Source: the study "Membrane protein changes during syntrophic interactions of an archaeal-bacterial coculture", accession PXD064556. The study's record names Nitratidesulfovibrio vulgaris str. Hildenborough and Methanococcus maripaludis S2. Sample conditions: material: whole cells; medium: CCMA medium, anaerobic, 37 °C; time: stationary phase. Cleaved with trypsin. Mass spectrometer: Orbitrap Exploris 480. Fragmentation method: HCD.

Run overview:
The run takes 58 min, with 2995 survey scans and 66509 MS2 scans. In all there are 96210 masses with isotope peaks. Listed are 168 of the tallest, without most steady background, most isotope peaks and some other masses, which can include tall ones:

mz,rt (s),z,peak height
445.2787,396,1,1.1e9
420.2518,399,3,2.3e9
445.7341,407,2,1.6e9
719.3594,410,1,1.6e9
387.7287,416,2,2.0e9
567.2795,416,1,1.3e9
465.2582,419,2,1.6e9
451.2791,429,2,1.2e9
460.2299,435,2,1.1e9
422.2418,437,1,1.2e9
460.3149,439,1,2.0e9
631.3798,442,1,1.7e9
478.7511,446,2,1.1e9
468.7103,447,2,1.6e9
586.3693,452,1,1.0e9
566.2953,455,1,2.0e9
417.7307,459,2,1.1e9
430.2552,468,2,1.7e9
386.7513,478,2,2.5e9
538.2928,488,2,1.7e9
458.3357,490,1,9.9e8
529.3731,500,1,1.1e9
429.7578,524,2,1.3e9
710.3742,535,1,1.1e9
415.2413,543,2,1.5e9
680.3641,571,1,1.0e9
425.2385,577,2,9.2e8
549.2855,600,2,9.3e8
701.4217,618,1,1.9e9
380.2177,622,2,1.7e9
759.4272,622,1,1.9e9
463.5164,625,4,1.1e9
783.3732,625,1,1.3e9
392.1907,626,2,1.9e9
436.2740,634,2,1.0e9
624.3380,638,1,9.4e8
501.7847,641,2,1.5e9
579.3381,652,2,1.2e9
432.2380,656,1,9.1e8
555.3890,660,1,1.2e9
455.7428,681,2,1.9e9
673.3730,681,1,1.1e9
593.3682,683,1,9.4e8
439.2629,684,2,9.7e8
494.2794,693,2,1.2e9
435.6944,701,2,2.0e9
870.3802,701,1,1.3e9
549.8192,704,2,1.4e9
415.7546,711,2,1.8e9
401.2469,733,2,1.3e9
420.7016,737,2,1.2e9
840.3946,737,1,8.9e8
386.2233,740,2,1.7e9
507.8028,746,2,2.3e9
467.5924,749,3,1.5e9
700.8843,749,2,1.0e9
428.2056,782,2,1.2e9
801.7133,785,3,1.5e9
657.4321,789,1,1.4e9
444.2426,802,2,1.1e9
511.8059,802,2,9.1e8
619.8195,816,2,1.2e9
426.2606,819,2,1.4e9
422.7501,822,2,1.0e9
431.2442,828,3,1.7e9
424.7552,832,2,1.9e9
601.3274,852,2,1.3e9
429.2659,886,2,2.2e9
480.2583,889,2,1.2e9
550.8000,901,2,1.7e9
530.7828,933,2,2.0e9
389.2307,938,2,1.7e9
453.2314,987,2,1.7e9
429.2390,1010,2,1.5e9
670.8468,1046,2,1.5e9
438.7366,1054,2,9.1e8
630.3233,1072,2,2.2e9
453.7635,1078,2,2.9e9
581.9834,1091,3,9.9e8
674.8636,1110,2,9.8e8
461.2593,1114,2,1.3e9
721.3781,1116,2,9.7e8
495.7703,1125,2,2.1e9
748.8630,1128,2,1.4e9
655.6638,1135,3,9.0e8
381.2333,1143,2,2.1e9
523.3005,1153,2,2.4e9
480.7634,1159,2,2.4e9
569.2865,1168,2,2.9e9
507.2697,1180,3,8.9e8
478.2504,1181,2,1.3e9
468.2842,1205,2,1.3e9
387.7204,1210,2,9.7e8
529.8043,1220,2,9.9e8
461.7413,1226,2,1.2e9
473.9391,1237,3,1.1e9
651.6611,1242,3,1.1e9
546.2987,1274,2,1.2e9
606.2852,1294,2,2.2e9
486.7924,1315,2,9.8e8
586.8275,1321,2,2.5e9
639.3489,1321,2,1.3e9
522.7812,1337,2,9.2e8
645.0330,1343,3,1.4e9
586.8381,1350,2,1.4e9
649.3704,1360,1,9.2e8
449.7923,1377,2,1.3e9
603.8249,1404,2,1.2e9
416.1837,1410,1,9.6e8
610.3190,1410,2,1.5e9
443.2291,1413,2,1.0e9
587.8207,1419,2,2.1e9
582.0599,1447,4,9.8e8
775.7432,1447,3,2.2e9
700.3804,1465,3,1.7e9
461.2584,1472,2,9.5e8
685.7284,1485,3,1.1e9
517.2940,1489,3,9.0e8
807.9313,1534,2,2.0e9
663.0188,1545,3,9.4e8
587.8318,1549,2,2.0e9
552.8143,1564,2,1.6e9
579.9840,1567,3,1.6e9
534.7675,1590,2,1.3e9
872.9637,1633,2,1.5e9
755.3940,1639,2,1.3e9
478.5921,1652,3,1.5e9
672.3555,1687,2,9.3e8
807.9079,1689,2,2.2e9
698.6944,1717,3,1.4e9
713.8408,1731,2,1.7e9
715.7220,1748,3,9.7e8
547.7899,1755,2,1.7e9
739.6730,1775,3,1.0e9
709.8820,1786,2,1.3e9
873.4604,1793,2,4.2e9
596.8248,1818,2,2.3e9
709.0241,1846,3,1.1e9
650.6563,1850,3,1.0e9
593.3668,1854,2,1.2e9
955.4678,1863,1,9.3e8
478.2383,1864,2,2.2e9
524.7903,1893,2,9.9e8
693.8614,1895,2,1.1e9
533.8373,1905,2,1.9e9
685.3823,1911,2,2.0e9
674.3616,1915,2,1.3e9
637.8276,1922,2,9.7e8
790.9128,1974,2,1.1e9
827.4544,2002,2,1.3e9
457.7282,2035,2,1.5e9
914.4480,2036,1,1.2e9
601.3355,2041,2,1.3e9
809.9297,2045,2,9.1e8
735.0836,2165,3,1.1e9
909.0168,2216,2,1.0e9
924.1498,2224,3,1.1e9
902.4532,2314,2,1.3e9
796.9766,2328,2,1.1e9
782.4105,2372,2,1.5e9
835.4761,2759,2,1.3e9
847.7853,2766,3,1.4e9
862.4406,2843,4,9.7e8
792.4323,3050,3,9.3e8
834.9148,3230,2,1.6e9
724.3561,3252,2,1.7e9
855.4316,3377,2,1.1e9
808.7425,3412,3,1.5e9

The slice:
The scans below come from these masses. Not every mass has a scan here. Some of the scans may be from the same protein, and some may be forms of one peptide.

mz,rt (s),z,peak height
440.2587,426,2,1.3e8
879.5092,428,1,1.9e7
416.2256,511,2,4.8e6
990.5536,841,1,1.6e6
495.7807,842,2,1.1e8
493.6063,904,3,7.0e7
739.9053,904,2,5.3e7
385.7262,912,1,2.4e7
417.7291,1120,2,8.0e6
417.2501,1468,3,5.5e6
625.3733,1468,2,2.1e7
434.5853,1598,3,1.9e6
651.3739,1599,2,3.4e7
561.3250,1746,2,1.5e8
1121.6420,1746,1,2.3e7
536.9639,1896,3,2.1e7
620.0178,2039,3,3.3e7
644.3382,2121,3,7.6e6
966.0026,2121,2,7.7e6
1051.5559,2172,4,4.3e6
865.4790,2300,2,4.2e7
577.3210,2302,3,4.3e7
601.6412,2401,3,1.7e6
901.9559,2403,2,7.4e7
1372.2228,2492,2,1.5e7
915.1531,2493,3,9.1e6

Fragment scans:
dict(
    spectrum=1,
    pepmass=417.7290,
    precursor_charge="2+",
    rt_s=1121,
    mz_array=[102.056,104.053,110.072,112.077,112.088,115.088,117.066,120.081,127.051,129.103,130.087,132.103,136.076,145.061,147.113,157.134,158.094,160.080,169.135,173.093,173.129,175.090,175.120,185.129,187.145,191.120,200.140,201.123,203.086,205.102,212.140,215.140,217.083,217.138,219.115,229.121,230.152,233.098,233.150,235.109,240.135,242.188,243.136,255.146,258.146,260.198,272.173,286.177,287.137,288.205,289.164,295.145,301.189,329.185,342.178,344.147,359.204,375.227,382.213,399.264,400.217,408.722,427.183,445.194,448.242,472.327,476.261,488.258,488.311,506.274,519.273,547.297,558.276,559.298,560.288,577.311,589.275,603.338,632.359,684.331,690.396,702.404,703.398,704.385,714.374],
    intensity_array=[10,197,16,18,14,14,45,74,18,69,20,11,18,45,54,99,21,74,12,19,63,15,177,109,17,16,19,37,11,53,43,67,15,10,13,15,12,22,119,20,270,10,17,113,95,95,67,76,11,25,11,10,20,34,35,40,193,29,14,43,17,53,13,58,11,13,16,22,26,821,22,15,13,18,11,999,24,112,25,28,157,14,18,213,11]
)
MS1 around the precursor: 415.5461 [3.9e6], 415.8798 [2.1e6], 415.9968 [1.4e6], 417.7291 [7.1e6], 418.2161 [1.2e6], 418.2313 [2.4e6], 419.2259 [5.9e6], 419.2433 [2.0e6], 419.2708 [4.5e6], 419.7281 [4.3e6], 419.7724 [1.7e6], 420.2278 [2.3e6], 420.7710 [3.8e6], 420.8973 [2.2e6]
Explained peaks: y(1) +R at 175.120 | y(2) +P at 272.173 | y(3) +S at 359.204 | y(4) +F at 506.274 | y(5) +A at 577.311 | y(6) +L at 690.396 | b(2) +GS at 145.061 | b(3) +L at 258.146 | b(4) +A at 329.185 | y(1)-NH3 at 158.094 | y(2)-NH3 at 255.146 | y(3)-NH3 at 342.178 | y(5)-H2O at 559.298 | y(5)-NH3 at 560.288 | b(2)-H2O at 127.051 | b(3)-H2O at 240.135 | a(2) at 117.066 | a(3) at 230.152 | a(4) at 301.189 | precursor-H2O^2+ at 408.722 | internal LA-CO at 157.134 | internal SL-CO at 173.129 | internal LA at 185.129 | internal AF-CO at 191.120 | internal SL at 201.123 | internal AF at 219.115 | internal FS at 235.109 | Imm-R-NH3 at 112.088 | Imm-F at 120.081
Candidate: GSLAFSPR
Est. probability: 0.99
Protein: Large ribosomal subunit protein uL3 (rpl3, Q6LX10, Methanococcus maripaludis)
Likely also present: MTDLDLK (2+), giving y(1) at 147.113 | b(2) at 233.098 | y(2) at 260.198 | y(3) at 375.227 | y(4) at 488.311 | y(5) at 603.338 | y(6) at 704.385

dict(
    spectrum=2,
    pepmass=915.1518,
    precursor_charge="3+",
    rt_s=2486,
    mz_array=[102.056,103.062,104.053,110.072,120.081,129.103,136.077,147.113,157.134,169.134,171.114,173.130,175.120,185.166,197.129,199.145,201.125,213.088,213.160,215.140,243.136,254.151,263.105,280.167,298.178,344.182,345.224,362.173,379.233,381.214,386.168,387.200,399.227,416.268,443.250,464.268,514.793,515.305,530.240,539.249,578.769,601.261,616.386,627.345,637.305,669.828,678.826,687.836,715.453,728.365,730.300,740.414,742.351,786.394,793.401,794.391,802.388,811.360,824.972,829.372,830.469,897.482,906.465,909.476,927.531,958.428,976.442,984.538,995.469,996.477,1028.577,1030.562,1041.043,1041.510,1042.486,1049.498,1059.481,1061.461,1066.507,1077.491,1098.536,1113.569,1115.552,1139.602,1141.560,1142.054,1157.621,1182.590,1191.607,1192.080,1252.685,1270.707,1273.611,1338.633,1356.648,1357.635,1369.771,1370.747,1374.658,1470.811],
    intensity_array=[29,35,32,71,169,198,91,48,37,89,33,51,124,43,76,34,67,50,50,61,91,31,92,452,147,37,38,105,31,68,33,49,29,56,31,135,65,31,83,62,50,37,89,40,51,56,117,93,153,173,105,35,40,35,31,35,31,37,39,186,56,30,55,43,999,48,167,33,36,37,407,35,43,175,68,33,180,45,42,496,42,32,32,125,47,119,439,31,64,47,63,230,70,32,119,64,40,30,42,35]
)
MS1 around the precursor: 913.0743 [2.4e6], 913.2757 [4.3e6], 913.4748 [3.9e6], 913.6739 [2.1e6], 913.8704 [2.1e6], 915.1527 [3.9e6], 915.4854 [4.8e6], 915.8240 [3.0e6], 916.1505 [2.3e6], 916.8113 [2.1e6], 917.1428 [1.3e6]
Explained peaks: y(1) +R at 175.120 | y(3) +GI at 345.224 | y(4) +A at 416.268 | y(6) +TV at 616.386 | y(7) +V at 715.453 | y(8) +D at 830.469 | y(9) +P at 927.531 | y(9)^2+ at 464.268 | y(10) +T at 1028.577 | y(10)^2+ at 514.793 | y(11) +E at 1157.621 | y(12) +L at 1270.707 | y(13) +V at 1369.771 | y(14) +T at 1470.811 | b(4) at 386.168 | b(6) +SQ at 601.261 | b(7) +E at 730.300 | b(8) +V at 829.372 | b(9) +F at 976.442 | b(10) +T at 1077.491 | b(12) +PV at 1273.611 | b(13) +T at 1374.658 | y(11)-H2O at 1139.602 | y(12)-H2O at 1252.685 | y(12)-NH3^2+ at 627.345 | y(16)-H2O^2+ at 824.972 | b(8)-H2O at 811.360 | b(9)-H2O at 958.428 | b(10)-H2O at 1059.481 | b(13)-H2O at 1356.648 | b(13)-NH3 at 1357.635 | a(10) at 1049.498 | precursor-NH3^3+ at 909.476 | internal PV-CO at 169.134 | internal VA at 171.114 | internal VT-CO at 173.130 | internal VL-CO at 185.166 | internal PV at 197.129 | internal VT at 201.125 | internal PD at 213.088 | internal VL at 213.160 | internal LE-CO at 215.140 | internal LE at 243.136 | internal TPV-H2O at 280.167 | internal TPV at 298.178 | internal LET at 344.182 | internal TPVT at 399.227 | internal TVLE at 443.250 | Imm-E at 102.056 | Imm-F at 120.081
Candidate: SPNSSQEVFTPVTVLETPDVTVAGIR
Est. probability: 0.95
Protein: Large ribosomal subunit protein uL3 (rpl3, Q6LX10, Methanococcus maripaludis)

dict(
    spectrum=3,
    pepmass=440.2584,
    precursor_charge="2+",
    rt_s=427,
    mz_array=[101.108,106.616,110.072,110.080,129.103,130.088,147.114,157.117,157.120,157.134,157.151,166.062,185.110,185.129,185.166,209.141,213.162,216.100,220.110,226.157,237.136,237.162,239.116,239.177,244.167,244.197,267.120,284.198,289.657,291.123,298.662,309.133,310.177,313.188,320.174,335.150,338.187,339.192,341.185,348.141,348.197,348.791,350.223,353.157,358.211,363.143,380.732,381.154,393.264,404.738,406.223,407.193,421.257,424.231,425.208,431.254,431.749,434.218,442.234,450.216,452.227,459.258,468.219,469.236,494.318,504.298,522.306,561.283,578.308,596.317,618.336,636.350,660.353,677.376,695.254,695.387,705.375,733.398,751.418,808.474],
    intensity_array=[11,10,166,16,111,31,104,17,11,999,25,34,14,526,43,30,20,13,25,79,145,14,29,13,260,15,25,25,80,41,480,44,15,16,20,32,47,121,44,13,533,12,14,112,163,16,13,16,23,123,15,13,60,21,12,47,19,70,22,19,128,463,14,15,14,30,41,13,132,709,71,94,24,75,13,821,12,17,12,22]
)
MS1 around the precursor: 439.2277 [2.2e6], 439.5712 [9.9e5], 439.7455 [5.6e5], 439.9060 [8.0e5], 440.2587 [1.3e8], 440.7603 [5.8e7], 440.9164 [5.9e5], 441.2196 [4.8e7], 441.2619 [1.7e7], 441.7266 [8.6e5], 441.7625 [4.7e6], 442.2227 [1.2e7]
Explained peaks: y(1) +K at 147.114 | y(2) +P at 244.167 | y(3) +N at 358.211 | y(4) +T at 459.258 | y(5) +H at 596.317 | y(5)^2+ at 298.662 | y(6) +V at 695.387 | y(6)^2+ at 348.197 | y(7) +I at 808.474 | y(7)^2+ at 404.738 | b(2) +AI at 185.129 | b(3) +V at 284.198 | b(4) +H at 421.257 | b(5) +T at 522.306 | b(6) +N at 636.350 | b(7) +P at 733.398 | y(1)-H2O at 129.103 | y(1)-NH3 at 130.088 | y(2)-H2O at 226.157 | y(3)-NH3 at 341.185 | y(4)-NH3 at 442.234 | y(5)-H2O at 578.308 | y(5)-H2O^2+ at 289.657 | y(6)-H2O at 677.376 | y(6)-H2O^2+ at 339.192 | b(5)-H2O at 504.298 | b(6)-H2O at 618.336 | a(2) at 157.134 | a(4) at 393.264 | precursor-H2O^2+ at 431.254 | precursor-NH3^2+ at 431.749 | internal IV-CO at 185.166 | internal VH-CO at 209.141 | internal IV at 213.162 | internal TN at 216.100 | internal VH at 237.136 | internal HT at 239.116 | internal HTN-H2O at 335.150 | internal HTN at 353.157 | internal VHTN at 452.227 | Imm-K at 101.108 | Imm-H at 110.072
Candidate: AIVHTNPK
Est. probability: 0.99
Protein: Large ribosomal subunit protein uL3 (rpl3, Q6LX10, Methanococcus maripaludis)

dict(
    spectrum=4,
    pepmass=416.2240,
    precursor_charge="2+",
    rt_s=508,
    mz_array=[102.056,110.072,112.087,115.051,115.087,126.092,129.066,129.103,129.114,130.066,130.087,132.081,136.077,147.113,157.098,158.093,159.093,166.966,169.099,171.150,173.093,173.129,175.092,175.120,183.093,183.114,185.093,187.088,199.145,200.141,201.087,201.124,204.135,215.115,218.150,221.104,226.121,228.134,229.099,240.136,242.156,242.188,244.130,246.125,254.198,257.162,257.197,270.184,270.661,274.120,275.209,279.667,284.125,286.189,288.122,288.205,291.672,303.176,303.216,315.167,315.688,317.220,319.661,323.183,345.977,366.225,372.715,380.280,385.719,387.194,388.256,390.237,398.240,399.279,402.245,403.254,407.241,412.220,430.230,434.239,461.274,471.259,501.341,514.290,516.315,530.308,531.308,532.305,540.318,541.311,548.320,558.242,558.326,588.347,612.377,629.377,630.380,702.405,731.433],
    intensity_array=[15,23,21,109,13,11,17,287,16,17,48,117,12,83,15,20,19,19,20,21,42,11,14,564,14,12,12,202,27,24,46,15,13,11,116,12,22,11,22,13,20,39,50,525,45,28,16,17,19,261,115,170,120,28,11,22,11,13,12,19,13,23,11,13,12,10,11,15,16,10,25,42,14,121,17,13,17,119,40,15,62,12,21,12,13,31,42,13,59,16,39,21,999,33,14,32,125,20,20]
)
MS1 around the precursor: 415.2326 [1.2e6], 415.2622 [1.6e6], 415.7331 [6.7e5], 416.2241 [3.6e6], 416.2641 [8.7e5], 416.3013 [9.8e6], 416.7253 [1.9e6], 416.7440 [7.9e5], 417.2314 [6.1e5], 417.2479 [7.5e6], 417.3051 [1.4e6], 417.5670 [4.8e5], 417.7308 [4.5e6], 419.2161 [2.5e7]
Explained peaks: y(1) +K at 147.113 | y(2) +K at 275.209 | y(3) +D at 390.237 | y(4) +A at 461.274 | y(5) +P at 558.326 | y(5)^2+ at 279.667 | b(2) +SW at 274.120 | y(1)-H2O at 129.103 | y(1)-NH3 at 130.087 | y(2)-H2O at 257.197 | y(5)-H2O at 540.318 | y(5)-H2O^2+ at 270.661 | a(2) at 246.125 | internal PA at 169.099 | internal DK at 244.130 | internal PAD at 284.125 | internal ADK at 315.167 | internal PADK at 412.220 | Imm-W at 159.093
Candidate: SWPADKK
Est. probability: 0.98
Protein: Large ribosomal subunit protein uL3 (rpl3, Q6LX10, Methanococcus maripaludis)

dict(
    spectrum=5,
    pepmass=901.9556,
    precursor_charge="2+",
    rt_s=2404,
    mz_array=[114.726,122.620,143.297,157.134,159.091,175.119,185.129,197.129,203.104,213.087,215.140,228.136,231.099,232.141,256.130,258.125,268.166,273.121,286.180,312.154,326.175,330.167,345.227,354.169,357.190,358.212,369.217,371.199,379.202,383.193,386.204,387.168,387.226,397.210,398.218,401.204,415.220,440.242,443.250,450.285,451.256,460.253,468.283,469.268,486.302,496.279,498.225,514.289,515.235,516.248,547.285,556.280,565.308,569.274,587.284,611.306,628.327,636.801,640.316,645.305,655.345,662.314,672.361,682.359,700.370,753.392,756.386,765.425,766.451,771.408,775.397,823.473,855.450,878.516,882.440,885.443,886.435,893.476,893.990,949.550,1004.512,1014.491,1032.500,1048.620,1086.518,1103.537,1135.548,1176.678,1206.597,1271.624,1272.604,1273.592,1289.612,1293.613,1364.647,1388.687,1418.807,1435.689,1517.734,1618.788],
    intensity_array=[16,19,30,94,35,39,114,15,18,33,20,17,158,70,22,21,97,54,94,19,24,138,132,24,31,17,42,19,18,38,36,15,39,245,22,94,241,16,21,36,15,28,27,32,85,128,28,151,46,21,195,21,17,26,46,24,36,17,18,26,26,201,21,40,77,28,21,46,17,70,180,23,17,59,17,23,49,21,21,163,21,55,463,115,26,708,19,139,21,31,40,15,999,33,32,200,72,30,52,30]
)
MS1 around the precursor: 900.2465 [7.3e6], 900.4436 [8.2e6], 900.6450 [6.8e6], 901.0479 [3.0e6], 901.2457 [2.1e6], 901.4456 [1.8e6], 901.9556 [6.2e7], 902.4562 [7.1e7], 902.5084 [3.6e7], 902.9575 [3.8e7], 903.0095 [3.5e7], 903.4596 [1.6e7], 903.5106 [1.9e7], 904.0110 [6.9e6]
Explained peaks: y(1) +R at 175.119 | y(2) +G at 232.141 | y(3) +L at 345.227 | y(4) +D at 460.253 | y(5) +S at 547.285 | y(6) +D at 662.314 | y(7) +L at 775.397 | y(9) +EQ at 1032.500 | y(10) +A at 1103.537 | y(11) +W at 1289.612 | y(12) +V at 1388.687 | y(13) +E at 1517.734 | y(14) +T at 1618.788 | b(2) +AL at 185.129 | b(3) +T at 286.180 | b(4) +E at 415.220 | b(5) +V at 514.289 | b(6) +W at 700.370 | b(7) +A at 771.408 | y(8)-H2O at 885.443 | y(8)-NH3 at 886.435 | y(9)-H2O at 1014.491 | y(10)-NH3 at 1086.518 | y(11)-NH3^2+ at 636.801 | b(3)-H2O at 268.166 | b(4)-H2O at 397.210 | b(5)-H2O at 496.279 | b(6)-H2O at 682.359 | b(7)-H2O at 753.392 | b(8)-H2O at 882.440 | a(2) at 157.134 | a(4) at 387.226 | internal LT-H2O at 197.129 | internal TE-CO at 203.104 | internal TE-H2O at 213.087 | internal LT at 215.140 | internal TE at 231.099 | internal WA at 258.125 | internal TEV-H2O at 312.154 | internal TEV at 330.167 | internal WAE at 387.168 | internal LTEV at 443.250 | internal TEVW at 516.248 | Imm-W at 159.091
Candidate: ALTEVWAEQLDSDLGR
Est. probability: 0.99
Protein: Large ribosomal subunit protein uL3 (rpl3, Q6LX10, Methanococcus maripaludis)
Likely also present: SANLELQVALSLDKFR (2+), giving b(3) at 273.121 | b(4) at 386.204 | y(3) at 450.285 | y(4) at 565.308 | y(6) at 765.425 | y(7) at 878.516 | y(8) at 949.550 | y(9) at 1048.620 | y(10) at 1176.678 | y(12) at 1418.807

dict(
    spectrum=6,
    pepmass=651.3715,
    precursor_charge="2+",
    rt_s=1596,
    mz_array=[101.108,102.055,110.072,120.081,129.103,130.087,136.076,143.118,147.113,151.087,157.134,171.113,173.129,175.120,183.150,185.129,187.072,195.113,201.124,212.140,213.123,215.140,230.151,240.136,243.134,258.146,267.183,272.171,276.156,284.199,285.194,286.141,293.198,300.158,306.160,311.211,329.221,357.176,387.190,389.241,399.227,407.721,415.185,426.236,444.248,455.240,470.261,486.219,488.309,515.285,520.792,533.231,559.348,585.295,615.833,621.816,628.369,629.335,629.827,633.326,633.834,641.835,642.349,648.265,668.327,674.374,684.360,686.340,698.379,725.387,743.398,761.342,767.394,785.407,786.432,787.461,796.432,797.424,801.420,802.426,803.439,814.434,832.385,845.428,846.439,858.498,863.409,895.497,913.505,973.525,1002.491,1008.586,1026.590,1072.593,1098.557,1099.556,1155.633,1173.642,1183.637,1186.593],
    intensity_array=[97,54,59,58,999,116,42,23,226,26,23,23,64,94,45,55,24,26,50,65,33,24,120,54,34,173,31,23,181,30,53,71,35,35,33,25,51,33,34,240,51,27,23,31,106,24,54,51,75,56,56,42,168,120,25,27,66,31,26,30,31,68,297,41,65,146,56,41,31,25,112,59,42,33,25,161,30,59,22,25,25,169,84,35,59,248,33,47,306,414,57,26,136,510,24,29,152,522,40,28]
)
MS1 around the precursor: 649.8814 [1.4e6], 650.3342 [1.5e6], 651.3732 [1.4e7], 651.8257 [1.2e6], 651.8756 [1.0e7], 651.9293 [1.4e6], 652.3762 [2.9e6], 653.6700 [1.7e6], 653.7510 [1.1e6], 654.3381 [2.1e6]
Explained peaks: y(1) +K at 147.113 | y(2) +E at 276.156 | y(3) +L at 389.241 | y(4) +V at 488.309 | y(5) +A at 559.348 | y(6) +D at 674.374 | y(7) +L at 787.461 | y(8) +A at 858.498 | y(9) +D at 973.525 | y(10) +V at 1072.593 | y(11) +T at 1173.642 | b(2) +KT at 230.151 | b(3) +V at 329.221 | b(4) +D at 444.248 | b(5) +A at 515.285 | b(6) +L at 628.369 | b(7) +D at 743.398 | b(8) +A at 814.434 | b(8)^2+ at 407.721 | b(9) +V at 913.505 | b(10) +L at 1026.590 | b(11) +E at 1155.633 | y(1)-H2O at 129.103 | y(1)-NH3 at 130.087 | y(2)-H2O at 258.146 | b(2)-H2O at 212.140 | b(2)-NH3 at 213.123 | b(3)-H2O at 311.211 | b(4)-H2O at 426.236 | b(7)-H2O at 725.387 | b(8)-H2O at 796.432 | b(9)-H2O at 895.497 | b(10)-H2O at 1008.586 | a(1) at 101.108 | internal AV-CO at 143.118 | internal AL-CO at 157.134 | internal AV at 171.113 | internal TV-CO at 173.129 | internal AL at 185.129 | internal DA at 187.072 | internal TV at 201.124 | internal LE-CO at 215.140 | internal LE at 243.134 | internal AVL at 284.199 | internal VDA at 286.141 | internal DAL at 300.158 | internal TVDA at 387.190 | internal VDAL at 399.227 | internal DALD at 415.185 | Imm-E at 102.055
Candidate: KTVDALDAVLEK
Est. probability: 0.99
Protein: Large ribosomal subunit protein uL3 (rpl3, Q6LX10, Methanococcus maripaludis)

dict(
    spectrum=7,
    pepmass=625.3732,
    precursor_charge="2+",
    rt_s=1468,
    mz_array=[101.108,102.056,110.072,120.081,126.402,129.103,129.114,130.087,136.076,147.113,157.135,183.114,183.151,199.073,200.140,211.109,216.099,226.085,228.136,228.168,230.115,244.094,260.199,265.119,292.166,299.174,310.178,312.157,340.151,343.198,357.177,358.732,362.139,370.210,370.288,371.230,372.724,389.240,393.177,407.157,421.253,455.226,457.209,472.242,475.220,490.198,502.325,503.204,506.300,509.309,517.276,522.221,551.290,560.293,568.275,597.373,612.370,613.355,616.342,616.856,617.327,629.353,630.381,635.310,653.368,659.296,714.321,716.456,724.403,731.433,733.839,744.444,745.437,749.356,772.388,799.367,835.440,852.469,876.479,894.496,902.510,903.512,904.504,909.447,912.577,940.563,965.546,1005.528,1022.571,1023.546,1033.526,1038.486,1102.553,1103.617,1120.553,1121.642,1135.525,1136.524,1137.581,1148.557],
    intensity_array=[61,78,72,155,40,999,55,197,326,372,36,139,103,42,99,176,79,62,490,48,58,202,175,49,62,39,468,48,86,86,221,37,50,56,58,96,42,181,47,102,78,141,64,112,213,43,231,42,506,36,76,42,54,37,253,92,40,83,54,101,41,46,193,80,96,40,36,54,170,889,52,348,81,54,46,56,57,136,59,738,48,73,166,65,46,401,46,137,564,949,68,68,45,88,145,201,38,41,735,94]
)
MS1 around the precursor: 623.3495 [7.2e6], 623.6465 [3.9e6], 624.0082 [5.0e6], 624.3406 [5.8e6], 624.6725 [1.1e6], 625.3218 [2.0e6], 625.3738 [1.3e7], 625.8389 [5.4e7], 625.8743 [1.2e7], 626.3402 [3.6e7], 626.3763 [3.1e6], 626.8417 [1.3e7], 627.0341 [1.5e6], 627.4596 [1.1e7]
Explained peaks: y(1) +K at 147.113 | y(2) +Y at 310.178 | y(4) +PV at 506.300 | y(5) +F at 653.368 | y(6) +A at 724.403 | y(7) +Q at 852.469 | y(8) +L at 965.546 | y(9) +G at 1022.571 | y(10) +V at 1121.642 | b(2) +KV at 228.168 | b(6) at 597.373 | b(7) +F at 744.444 | b(7)^2+ at 372.724 | b(8)^2+ +P at 421.253 | b(9) +V at 940.563 | b(10) +Y at 1103.617 | y(1)-H2O at 129.103 | y(1)-NH3 at 130.087 | y(2)-H2O at 292.166 | y(7)-NH3 at 835.440 | b(5)-NH3 at 509.309 | a(1) at 101.108 | precursor-NH3^2+ at 616.856 | internal GLQ at 299.174 | internal GLQA at 370.210 | Imm-F at 120.081 | Imm-Y at 136.076
Candidate: KVGLQAFPVYK
Est. probability: 0.99
Protein: Large ribosomal subunit protein uL3 (rpl3, Q6LX10, Methanococcus maripaludis)
Likely also present: INEYTQIELK (2+), giving b(2) at 228.136 | y(2) at 260.199 | b(3) at 357.177 | y(3) at 389.240 | y(4) at 502.325 | y(5) at 630.381 | y(6) at 731.433 | y(7) at 894.496 | y(8) at 1023.546 | y(9) at 1137.581

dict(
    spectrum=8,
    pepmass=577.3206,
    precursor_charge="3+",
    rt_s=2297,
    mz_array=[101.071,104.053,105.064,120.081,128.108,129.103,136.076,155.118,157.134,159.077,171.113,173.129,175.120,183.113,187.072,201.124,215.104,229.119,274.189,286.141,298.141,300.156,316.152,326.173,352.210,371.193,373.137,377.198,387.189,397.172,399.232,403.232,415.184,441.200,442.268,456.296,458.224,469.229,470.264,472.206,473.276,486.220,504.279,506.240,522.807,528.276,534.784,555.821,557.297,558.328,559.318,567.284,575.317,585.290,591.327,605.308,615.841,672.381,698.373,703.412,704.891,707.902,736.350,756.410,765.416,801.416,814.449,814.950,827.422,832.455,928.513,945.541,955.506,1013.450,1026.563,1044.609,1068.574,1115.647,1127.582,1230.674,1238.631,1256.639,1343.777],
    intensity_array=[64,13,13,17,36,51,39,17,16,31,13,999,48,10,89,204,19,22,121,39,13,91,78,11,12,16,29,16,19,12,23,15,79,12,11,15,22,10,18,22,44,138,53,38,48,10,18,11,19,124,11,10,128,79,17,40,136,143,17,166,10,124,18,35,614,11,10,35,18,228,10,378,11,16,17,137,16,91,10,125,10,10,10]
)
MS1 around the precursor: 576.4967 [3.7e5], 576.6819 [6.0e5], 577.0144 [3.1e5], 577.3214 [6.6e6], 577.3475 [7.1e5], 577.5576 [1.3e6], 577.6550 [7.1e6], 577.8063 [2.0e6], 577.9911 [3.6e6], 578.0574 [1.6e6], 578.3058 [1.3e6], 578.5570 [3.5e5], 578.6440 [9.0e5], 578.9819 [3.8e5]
Explained peaks: y(1) +R at 175.120 | y(2) +V at 274.189 | y(3) +E at 403.232 | y(4) +T at 504.279 | y(5) +A at 575.317 | y(6) +K at 703.412 | y(6)^2+ at 352.210 | y(7) +E at 832.455 | y(8) +L at 945.541 | y(8)^2+ at 473.276 | y(9) +V at 1044.609 | y(9)^2+ at 522.807 | y(10) +A at 1115.647 | y(10)^2+ at 558.328 | y(11) +D at 1230.674 | y(11)^2+ at 615.841 | y(12)^2+ +L at 672.381 | y(13)^2+ +A at 707.902 | y(14)^2+ +D at 765.416 | y(15)^2+ +V at 814.950 | b(2) +TV at 201.124 | b(3) +D at 316.152 | b(4) +A at 387.189 | y(7)-H2O at 814.449 | y(8)-NH3 at 928.513 | y(14)-H2O^2+ at 756.410 | b(2)-H2O at 183.113 | b(3)-H2O at 298.141 | a(2) at 173.129 | internal DA-CO at 159.077 | internal AV at 171.113 | internal DA at 187.072 | internal VD at 215.104 | internal LD at 229.119 | internal VDA at 286.141 | internal DAL at 300.156 | internal ALDA at 371.193 | internal DALD at 415.184 | internal LEKA at 442.268
Candidate: TVDALDAVLEKATEVR
Est. probability: 0.99
Protein: Large ribosomal subunit protein uL3 (rpl3, Q6LX10, Methanococcus maripaludis)

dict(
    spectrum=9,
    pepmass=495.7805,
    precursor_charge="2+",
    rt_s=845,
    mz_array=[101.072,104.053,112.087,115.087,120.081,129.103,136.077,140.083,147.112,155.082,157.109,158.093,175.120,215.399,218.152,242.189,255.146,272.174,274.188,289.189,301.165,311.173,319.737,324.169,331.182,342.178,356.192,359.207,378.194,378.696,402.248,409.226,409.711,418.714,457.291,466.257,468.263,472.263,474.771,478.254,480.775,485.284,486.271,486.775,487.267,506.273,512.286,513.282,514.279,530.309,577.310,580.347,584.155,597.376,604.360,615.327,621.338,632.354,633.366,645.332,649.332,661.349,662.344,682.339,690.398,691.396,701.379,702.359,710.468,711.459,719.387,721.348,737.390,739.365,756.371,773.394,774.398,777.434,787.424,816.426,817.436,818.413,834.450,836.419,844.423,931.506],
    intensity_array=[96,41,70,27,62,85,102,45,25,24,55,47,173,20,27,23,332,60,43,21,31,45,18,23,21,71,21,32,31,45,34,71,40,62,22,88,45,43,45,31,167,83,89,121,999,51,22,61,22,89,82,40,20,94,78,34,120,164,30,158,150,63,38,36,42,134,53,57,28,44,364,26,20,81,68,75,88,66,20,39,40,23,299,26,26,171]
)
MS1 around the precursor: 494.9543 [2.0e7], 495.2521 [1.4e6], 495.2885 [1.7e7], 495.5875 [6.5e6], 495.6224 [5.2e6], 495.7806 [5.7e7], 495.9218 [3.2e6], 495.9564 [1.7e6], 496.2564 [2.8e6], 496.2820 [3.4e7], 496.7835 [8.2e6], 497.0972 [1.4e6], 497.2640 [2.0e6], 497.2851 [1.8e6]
Against scan 1, this peptide measures about 156.10 Da heavier. Recurring here: scan 1's y(1), y(2), y(3), y(4), y(5) and y(6). Shifted by that mass: that scan's b(2) to 301.165 (b(3) here), b(4) to 485.284 (b(5) here).
Explained peaks: y(1) +R at 175.120 | y(2) +P at 272.174 | y(3) +S at 359.207 | y(4) +F at 506.273 | y(5) +A at 577.310 | y(6) +L at 690.398 | y(7) +S at 777.434 | y(8) +G at 834.450 | b(3) +RGS at 301.165 | b(5) +LA at 485.284 | b(6) +F at 632.354 | b(7) +S at 719.387 | y(1)-H2O at 157.109 | y(1)-NH3 at 158.093 | y(2)-NH3 at 255.146 | y(3)-NH3 at 342.178 | y(8)-NH3 at 817.436 | b(5)-NH3 at 468.263 | b(6)-NH3 at 615.327 | b(7)-H2O at 701.379 | b(7)-NH3 at 702.359 | a(5) at 457.291 | a(6) at 604.360 | a(7) at 691.396 | precursor-H2O^2+ at 486.775 | precursor-NH3^2+ at 487.267 | Imm-R-NH3 at 112.087 | Imm-F at 120.081
Candidate: RGSLAFSPR
Est. probability: 0.99
Protein: Large ribosomal subunit protein uL3 (rpl3, Q6LX10, Methanococcus maripaludis)
Likely also present: LKVQGAIQDQQVR (3+), giving b(2) at 242.189 | y(2) at 274.188 | y(3) at 402.248 | y(4) at 530.309 | b(6) at 597.376 | y(5) at 645.332 | y(6) at 773.394

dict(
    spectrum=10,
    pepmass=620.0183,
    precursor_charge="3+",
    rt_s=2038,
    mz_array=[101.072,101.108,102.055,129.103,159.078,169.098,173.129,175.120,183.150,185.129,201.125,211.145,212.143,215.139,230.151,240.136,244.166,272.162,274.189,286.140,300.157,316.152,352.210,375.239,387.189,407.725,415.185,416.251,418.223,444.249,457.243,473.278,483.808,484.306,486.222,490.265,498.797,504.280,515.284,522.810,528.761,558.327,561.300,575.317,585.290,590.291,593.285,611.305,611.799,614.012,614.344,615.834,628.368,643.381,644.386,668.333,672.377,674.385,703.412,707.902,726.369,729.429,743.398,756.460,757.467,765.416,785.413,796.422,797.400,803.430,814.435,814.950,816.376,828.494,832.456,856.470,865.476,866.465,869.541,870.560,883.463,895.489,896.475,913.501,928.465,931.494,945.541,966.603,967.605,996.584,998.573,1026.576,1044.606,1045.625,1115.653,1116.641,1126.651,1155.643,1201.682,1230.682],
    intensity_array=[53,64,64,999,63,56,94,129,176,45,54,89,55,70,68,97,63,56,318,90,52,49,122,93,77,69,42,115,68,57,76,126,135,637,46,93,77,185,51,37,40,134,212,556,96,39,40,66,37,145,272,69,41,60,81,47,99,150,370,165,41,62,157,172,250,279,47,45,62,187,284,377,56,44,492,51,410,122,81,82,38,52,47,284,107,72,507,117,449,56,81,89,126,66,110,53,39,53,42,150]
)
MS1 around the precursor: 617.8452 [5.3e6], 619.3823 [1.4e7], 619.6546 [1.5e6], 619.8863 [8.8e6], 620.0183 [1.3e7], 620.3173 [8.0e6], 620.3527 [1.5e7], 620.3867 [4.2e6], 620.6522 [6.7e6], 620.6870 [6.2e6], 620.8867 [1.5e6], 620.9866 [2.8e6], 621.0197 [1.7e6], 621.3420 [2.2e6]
Compared with scan 8, this peptide measures about 128.09 Da heavier. The peaks in common include that scan's y(9)^2+, y(10), y(10)^2+, y(11), y(12)^2+, y(13)^2+, y(14)^2+ and y(15)^2+. Shifted by that mass: that scan's b(3) to 444.249 (b(4) here), b(4) to 515.284 (b(5) here).
Explained peaks: y(1) +R at 175.120 | y(2) +V at 274.189 | y(4) +TE at 504.280 | y(5) +A at 575.317 | y(6) +K at 703.412 | y(6)^2+ at 352.210 | y(7) +E at 832.456 | y(8) +L at 945.541 | y(8)^2+ at 473.278 | y(9) +V at 1044.606 | y(9)^2+ at 522.810 | y(10) +A at 1115.653 | y(10)^2+ at 558.327 | y(11) +D at 1230.682 | y(12)^2+ +L at 672.377 | y(13)^2+ +A at 707.902 | y(14)^2+ +D at 765.416 | y(15)^2+ +V at 814.950 | y(16)^2+ +T at 865.476 | b(2) +KT at 230.151 | b(4) +VD at 444.249 | b(5) +A at 515.284 | b(6) +L at 628.368 | b(7) +D at 743.398 | b(8) +A at 814.435 | b(8)^2+ at 407.725 | b(9) +V at 913.501 | y(16)-H2O^2+ at 856.470 | b(2)-H2O at 212.143 | b(7)-NH3 at 726.369 | b(8)-H2O at 796.422 | b(8)-NH3 at 797.400 | b(9)-H2O at 895.489 | b(9)-NH3 at 896.475 | a(1) at 101.108 | precursor-H2O^3+ at 614.012 | precursor-NH3^3+ at 614.344 | internal TV-CO at 173.129 | internal AL at 185.129 | internal TV at 201.125 | internal VDA at 286.140 | internal DAL at 300.157 | internal TVD at 316.152 | internal TVDA at 387.189 | internal DALD at 415.185 | Imm-E at 102.055
Candidate: KTVDALDAVLEKATEVR
Est. probability: 0.99
Protein: Large ribosomal subunit protein uL3 (rpl3, Q6LX10, Methanococcus maripaludis)
Likely also present: TGIPILNLPATK (2+), giving b(2) at 159.078 | b(3) at 272.162 | y(4) at 416.251 | y(6) at 643.381 | y(7) at 756.460 | y(9) at 966.603

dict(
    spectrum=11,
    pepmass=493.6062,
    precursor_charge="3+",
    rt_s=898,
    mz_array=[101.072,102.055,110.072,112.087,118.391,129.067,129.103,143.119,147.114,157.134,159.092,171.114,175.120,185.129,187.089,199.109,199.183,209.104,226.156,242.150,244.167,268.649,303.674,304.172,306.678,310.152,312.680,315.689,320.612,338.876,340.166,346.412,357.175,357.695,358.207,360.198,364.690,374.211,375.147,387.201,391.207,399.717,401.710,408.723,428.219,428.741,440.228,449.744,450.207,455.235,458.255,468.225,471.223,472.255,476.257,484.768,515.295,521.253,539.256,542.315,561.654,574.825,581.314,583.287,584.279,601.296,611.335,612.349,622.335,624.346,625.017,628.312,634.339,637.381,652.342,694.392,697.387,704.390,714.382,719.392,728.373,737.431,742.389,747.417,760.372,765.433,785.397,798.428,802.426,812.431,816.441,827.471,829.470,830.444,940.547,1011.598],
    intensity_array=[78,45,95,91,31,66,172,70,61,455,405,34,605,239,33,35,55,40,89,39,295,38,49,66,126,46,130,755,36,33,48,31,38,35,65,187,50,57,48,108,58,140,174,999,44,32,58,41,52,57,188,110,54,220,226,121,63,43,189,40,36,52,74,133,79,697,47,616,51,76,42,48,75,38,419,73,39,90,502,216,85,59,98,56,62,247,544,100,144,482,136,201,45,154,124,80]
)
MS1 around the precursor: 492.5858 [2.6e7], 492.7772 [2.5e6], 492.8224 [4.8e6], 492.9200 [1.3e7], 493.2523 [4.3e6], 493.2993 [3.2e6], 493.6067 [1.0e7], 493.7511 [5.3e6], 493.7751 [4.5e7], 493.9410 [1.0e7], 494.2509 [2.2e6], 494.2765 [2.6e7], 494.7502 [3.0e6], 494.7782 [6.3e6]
Explained peaks: y(1) +K at 147.114 | y(2) +P at 244.167 | y(3) +N at 358.207 | y(4) +N at 472.255 | y(5) +E at 601.296 | y(6) +I at 714.382 | y(6)^2+ at 357.695 | y(7) +L at 827.471 | y(8) +L at 940.547 | y(9) +A at 1011.598 | y(10)^2+ +H at 574.825 | y(13)^2+ +GTT at 704.390 | b(2) +AG at 129.067 | b(5) +TTH at 468.225 | b(6) +A at 539.256 | b(7) +L at 652.342 | b(8) +L at 765.433 | y(1)-H2O at 129.103 | y(2)-H2O at 226.156 | y(4)-NH3 at 455.235 | y(5)-H2O at 583.287 | y(5)-NH3 at 584.279 | b(5)-H2O at 450.207 | b(6)-H2O at 521.253 | b(7)-H2O at 634.339 | b(8)-H2O at 747.417 | b(8)-H2O^2+ at 374.211 | a(2) at 101.072 | a(5) at 440.228 | a(7) at 624.346 | a(8) at 737.431 | internal THA at 310.152 | internal TTH at 340.166 | internal IENN at 471.223 | Imm-E at 102.055 | Imm-H at 110.072
Candidate: AGTTHALLIENNPK
Est. probability: 0.99
Protein: Large ribosomal subunit protein uL3 (rpl3, Q6LX10, Methanococcus maripaludis)
Likely also present: GMWPKPDR (2+), giving y(1) at 175.120 | y(3) at 387.201 | y(4) at 515.295 | y(5) at 612.349 | y(6) at 798.428

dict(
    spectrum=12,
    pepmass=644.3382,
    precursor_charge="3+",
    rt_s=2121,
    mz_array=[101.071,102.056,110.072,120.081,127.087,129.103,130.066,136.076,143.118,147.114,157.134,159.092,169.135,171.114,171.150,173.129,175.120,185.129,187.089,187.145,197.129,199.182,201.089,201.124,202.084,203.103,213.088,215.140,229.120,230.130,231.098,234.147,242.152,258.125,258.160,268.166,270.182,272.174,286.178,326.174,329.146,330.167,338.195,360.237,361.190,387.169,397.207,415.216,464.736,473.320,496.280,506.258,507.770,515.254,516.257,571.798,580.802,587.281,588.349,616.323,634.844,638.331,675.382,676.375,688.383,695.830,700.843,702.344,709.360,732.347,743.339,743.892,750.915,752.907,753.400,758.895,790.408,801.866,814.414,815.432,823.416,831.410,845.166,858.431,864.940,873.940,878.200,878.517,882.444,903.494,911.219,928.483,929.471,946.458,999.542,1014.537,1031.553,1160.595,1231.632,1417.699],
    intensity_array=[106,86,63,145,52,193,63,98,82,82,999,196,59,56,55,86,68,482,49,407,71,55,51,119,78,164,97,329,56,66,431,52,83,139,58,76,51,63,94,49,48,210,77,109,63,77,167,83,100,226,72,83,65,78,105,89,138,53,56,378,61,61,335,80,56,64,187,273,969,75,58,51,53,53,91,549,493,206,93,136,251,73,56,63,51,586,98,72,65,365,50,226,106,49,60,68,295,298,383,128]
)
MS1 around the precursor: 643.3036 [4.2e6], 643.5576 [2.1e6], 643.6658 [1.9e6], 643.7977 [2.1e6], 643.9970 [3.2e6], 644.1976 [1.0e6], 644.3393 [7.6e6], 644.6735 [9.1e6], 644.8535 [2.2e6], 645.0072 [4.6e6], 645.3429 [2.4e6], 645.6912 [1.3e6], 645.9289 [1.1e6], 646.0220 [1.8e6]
Relative to scan 5, this peptide measures about 128.10 Da heavier. The peaks in common include scan 5's b(2), b(3) and b(4). Shifted by that mass: that scan's y(2) to 360.237 (y(3) here), y(3) to 473.320 (y(4) here), y(4) to 588.349 (y(5) here), y(5) to 675.382 (y(6) here), y(6) to 790.408 (y(7) here).
Explained peaks: y(1) +K at 147.114 | y(3) +GR at 360.237 | y(4) +L at 473.320 | y(5) +D at 588.349 | y(6) +S at 675.382 | y(6)^2+ at 338.195 | y(7) +D at 790.408 | y(8) +L at 903.494 | y(9) +Q at 1031.553 | y(10) +E at 1160.595 | y(10)^2+ at 580.802 | y(11) +A at 1231.632 | y(11)^2+ at 616.323 | y(12)^2+ +W at 709.360 | y(13)^2+ +V at 758.895 | y(14)^2+ +E at 823.416 | y(15)^2+ +T at 873.940 | b(2) +AL at 185.129 | b(3) +T at 286.178 | b(4) +E at 415.216 | y(1)-H2O at 129.103 | y(9)-NH3^2+ at 507.770 | y(10)-H2O^2+ at 571.798 | y(12)-NH3^2+ at 700.843 | y(14)-H2O^2+ at 814.414 | y(15)-H2O^2+ at 864.940 | b(3)-H2O at 268.166 | b(4)-H2O at 397.207 | b(5)-H2O at 496.280 | b(7)-H2O at 753.400 | b(8)-H2O at 882.444 | a(2) at 157.134 | precursor-H2O^3+ at 638.331 | internal LG-CO at 143.118 | internal LG at 171.114 | internal LT-CO at 187.145 | internal LT-H2O at 197.129 | internal AE at 201.089 | internal EV-CO at 201.124 | internal TE-CO at 203.103 | internal TE-H2O at 213.088 | internal LT at 215.140 | internal EV at 229.120 | internal WA-CO at 230.130 | internal TE at 231.098 | internal QL at 242.152 | internal WA at 258.125 | internal AEQ at 329.146 | internal TEV at 330.167 | internal WAE at 387.169 | Imm-Q at 101.071 | Imm-E at 102.056 | Imm-W at 159.092
Candidate: ALTEVWAEQLDSDLGRK
Est. probability: 0.99
Protein: Large ribosomal subunit protein uL3 (rpl3, Q6LX10, Methanococcus maripaludis)

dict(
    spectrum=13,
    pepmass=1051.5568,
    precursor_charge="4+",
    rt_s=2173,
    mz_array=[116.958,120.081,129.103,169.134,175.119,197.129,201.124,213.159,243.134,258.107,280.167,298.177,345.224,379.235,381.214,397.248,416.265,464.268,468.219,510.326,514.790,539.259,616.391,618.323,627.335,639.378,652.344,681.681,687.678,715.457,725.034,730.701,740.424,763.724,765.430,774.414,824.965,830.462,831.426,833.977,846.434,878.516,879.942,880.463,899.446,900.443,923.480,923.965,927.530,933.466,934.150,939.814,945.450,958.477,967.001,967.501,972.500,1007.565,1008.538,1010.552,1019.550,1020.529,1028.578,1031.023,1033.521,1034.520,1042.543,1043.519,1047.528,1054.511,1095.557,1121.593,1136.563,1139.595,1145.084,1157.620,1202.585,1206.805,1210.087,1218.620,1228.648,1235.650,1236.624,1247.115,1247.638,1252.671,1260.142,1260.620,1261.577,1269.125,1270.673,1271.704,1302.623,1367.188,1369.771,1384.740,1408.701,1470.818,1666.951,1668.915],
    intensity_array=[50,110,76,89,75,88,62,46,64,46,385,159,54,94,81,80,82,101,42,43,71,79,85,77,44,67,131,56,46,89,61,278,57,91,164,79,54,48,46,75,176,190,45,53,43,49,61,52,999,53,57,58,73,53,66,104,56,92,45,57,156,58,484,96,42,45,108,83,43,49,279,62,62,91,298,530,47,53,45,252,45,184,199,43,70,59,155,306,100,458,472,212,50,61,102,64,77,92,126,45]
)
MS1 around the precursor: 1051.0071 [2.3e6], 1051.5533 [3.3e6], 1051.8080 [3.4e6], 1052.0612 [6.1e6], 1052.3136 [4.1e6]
Relative to scan 2, the neutral mass is about 1459.76 Da heavier. Recurring here: that scan's y(8), y(9), y(9)^2+, y(10), y(10)^2+, y(11), y(13) and y(14).
Explained peaks: y(1) +R at 175.119 | y(3) +GI at 345.224 | y(4) +A at 416.265 | y(7) +VTV at 715.457 | y(8) +D at 830.462 | y(9) +P at 927.530 | y(9)^2+ at 464.268 | y(10) +T at 1028.578 | y(10)^2+ at 514.790 | y(11) +E at 1157.620 | y(13) +VL at 1369.771 | y(14) +T at 1470.818 | y(16) +PV at 1666.951 | y(16)^2+ at 833.977 | y(38)^4+ at 1019.550 | b(5) at 468.219 | b(6) +A at 539.259 | b(7) +L at 652.344 | b(8) +L at 765.430 | b(9) +I at 878.516 | b(10) +E at 1007.565 | b(11) +N at 1121.593 | b(12) +N at 1235.650 | b(12)^2+ at 618.323 | b(15)^2+ +PKS at 774.414 | b(18)^2+ +PNS at 923.480 | b(19)^2+ +S at 967.001 | b(20)^2+ +Q at 1031.023 | b(20)^3+ at 687.678 | b(21)^2+ +E at 1095.557 | b(21)^3+ at 730.701 | b(22)^2+ +V at 1145.084 | b(22)^3+ at 763.724 | b(23)^2+ +F at 1218.620 | b(24)^2+ +T at 1269.125 | b(24)^3+ at 846.434 | b(26)^2+ +PV at 1367.188 | y(10)-H2O at 1010.552 | y(11)-H2O at 1139.595 | y(12)-H2O at 1252.671 | y(12)-NH3^2+ at 627.335 | y(16)-H2O^2+ at 824.965 | b(19)-NH3^2+ at 958.477 | b(22)-NH3^2+ at 1136.563 | b(23)-NH3^2+ at 1210.087 | b(24)-H2O^2+ at 1260.142 | b(24)-NH3^2+ at 1260.620 | b(27)-H2O^2+ at 1408.701 | internal PV-CO at 169.134 | internal PV at 197.129 | internal VT at 201.124 | internal VL at 213.159 | internal IE at 243.134 | internal QE at 258.107 | internal TPV-H2O at 280.167 | internal TPV at 298.177 | internal PVTV at 397.248 | internal PVTVLE at 639.378 | Imm-F at 120.081 | b(19)^2+ M+1 at 967.501
Candidate: AGTTHALLIENNPKSPNSSQEVFTPVTVLETPDVTVAGIR
Est. probability: 0.99
Protein: Large ribosomal subunit protein uL3 (rpl3, Q6LX10, Methanococcus maripaludis)

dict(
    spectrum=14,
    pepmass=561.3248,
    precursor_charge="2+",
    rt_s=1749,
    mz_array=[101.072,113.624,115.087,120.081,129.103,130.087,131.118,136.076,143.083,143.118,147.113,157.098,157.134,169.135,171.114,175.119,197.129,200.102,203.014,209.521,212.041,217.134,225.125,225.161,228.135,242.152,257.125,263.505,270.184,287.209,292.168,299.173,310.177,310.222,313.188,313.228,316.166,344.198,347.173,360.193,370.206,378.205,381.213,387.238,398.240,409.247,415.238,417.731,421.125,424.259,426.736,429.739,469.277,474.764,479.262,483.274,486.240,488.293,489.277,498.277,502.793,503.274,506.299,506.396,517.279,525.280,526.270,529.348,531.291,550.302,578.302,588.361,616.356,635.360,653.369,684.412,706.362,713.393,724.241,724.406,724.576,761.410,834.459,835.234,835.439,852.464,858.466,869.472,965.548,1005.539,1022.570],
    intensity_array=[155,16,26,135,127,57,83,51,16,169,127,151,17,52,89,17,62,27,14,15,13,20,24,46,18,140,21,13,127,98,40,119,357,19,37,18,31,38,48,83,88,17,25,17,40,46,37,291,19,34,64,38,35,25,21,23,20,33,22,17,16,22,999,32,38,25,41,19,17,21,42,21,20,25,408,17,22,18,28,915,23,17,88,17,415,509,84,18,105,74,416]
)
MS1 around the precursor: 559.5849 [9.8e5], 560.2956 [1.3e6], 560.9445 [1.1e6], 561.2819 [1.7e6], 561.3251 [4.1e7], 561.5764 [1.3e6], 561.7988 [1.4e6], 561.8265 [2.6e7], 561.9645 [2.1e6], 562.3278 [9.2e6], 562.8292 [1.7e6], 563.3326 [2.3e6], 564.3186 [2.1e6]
Relative to scan 7, the neutral mass is about 128.10 Da lighter. The peaks in common include that scan's y(1), y(2), y(4), y(5), y(6), y(7), y(8) and y(9). Moved by the same mass: scan 7's b(6) to 469.277 (b(5) here).
Explained peaks: y(1) +K at 147.113 | y(2) +Y at 310.177 | y(3) +V at 409.247 | y(4) +P at 506.299 | y(5) +F at 653.369 | y(6) +A at 724.406 | y(7) +Q at 852.464 | y(7)^2+ at 426.736 | y(8) +L at 965.548 | y(8)^2+ at 483.274 | y(9) +G at 1022.570 | b(2) +VG at 157.098 | b(3) +L at 270.184 | b(4) +Q at 398.240 | b(5) +A at 469.277 | y(1)-NH3 at 130.087 | y(2)-H2O at 292.168 | y(4)-NH3 at 489.277 | y(7)-NH3 at 835.439 | y(8)-NH3^2+ at 474.764 | y(9)-NH3 at 1005.539 | y(9)-NH3^2+ at 503.274 | b(4)-NH3 at 381.213 | a(2) at 129.103 | internal GL-CO at 143.118 | internal PV-CO at 169.135 | internal GL at 171.114 | internal PV at 197.129 | internal QA at 200.102 | internal LQ at 242.152 | internal GLQ at 299.173 | internal LQA at 313.188 | internal AFP at 316.166 | internal FPV at 344.198 | internal QAF at 347.173 | internal PVY at 360.193 | internal AFPV at 415.238 | Imm-Q at 101.072 | Imm-F at 120.081 | Imm-Y at 136.076
Candidate: VGLQAFPVYK
Est. probability: 0.99
Protein: Large ribosomal subunit protein uL3 (rpl3, Q6LX10, Methanococcus maripaludis)

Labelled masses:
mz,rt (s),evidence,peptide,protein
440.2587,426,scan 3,AIVHTNPK,rpl3
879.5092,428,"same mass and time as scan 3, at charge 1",AIVHTNPK,rpl3
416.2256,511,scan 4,SWPADKK,rpl3
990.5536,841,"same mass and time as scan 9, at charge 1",RGSLAFSPR,rpl3
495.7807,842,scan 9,RGSLAFSPR,rpl3
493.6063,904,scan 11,AGTTHALLIENNPK,rpl3
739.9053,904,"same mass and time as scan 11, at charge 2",AGTTHALLIENNPK,rpl3
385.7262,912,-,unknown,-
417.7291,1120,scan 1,GSLAFSPR,rpl3
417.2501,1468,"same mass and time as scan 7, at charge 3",KVGLQAFPVYK,rpl3
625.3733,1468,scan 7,KVGLQAFPVYK,rpl3
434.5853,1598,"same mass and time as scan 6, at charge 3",KTVDALDAVLEK,rpl3
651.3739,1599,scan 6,KTVDALDAVLEK,rpl3
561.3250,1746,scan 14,VGLQAFPVYK,rpl3
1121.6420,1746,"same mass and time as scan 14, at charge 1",VGLQAFPVYK,rpl3
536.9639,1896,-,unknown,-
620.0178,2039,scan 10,KTVDALDAVLEKATEVR,rpl3
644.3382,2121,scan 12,ALTEVWAEQLDSDLGRK,rpl3
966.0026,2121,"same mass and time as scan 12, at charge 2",ALTEVWAEQLDSDLGRK,rpl3
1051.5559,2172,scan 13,AGTTHALLIENNPKSPNSSQEVFTPVTVLETPDVTVAGIR,rpl3
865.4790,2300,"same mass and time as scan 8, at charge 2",TVDALDAVLEKATEVR,rpl3
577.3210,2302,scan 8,TVDALDAVLEKATEVR,rpl3
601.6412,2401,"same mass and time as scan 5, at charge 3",ALTEVWAEQLDSDLGR,rpl3
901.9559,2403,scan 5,ALTEVWAEQLDSDLGR,rpl3
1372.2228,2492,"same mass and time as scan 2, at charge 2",SPNSSQEVFTPVTVLETPDVTVAGIR,rpl3
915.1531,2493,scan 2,SPNSSQEVFTPVTVLETPDVTVAGIR,rpl3

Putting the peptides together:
- Scans 1, 2, 3, 4, 5, 6, 7, 8, 9, 10, 11, 12, 13 and 14: 14 peptides of Large ribosomal subunit protein uL3 (rpl3, Q6LX10, Methanococcus maripaludis). These scans cover residues 10-18, 30-86, 97-113 and 123-147 of its 334 residues.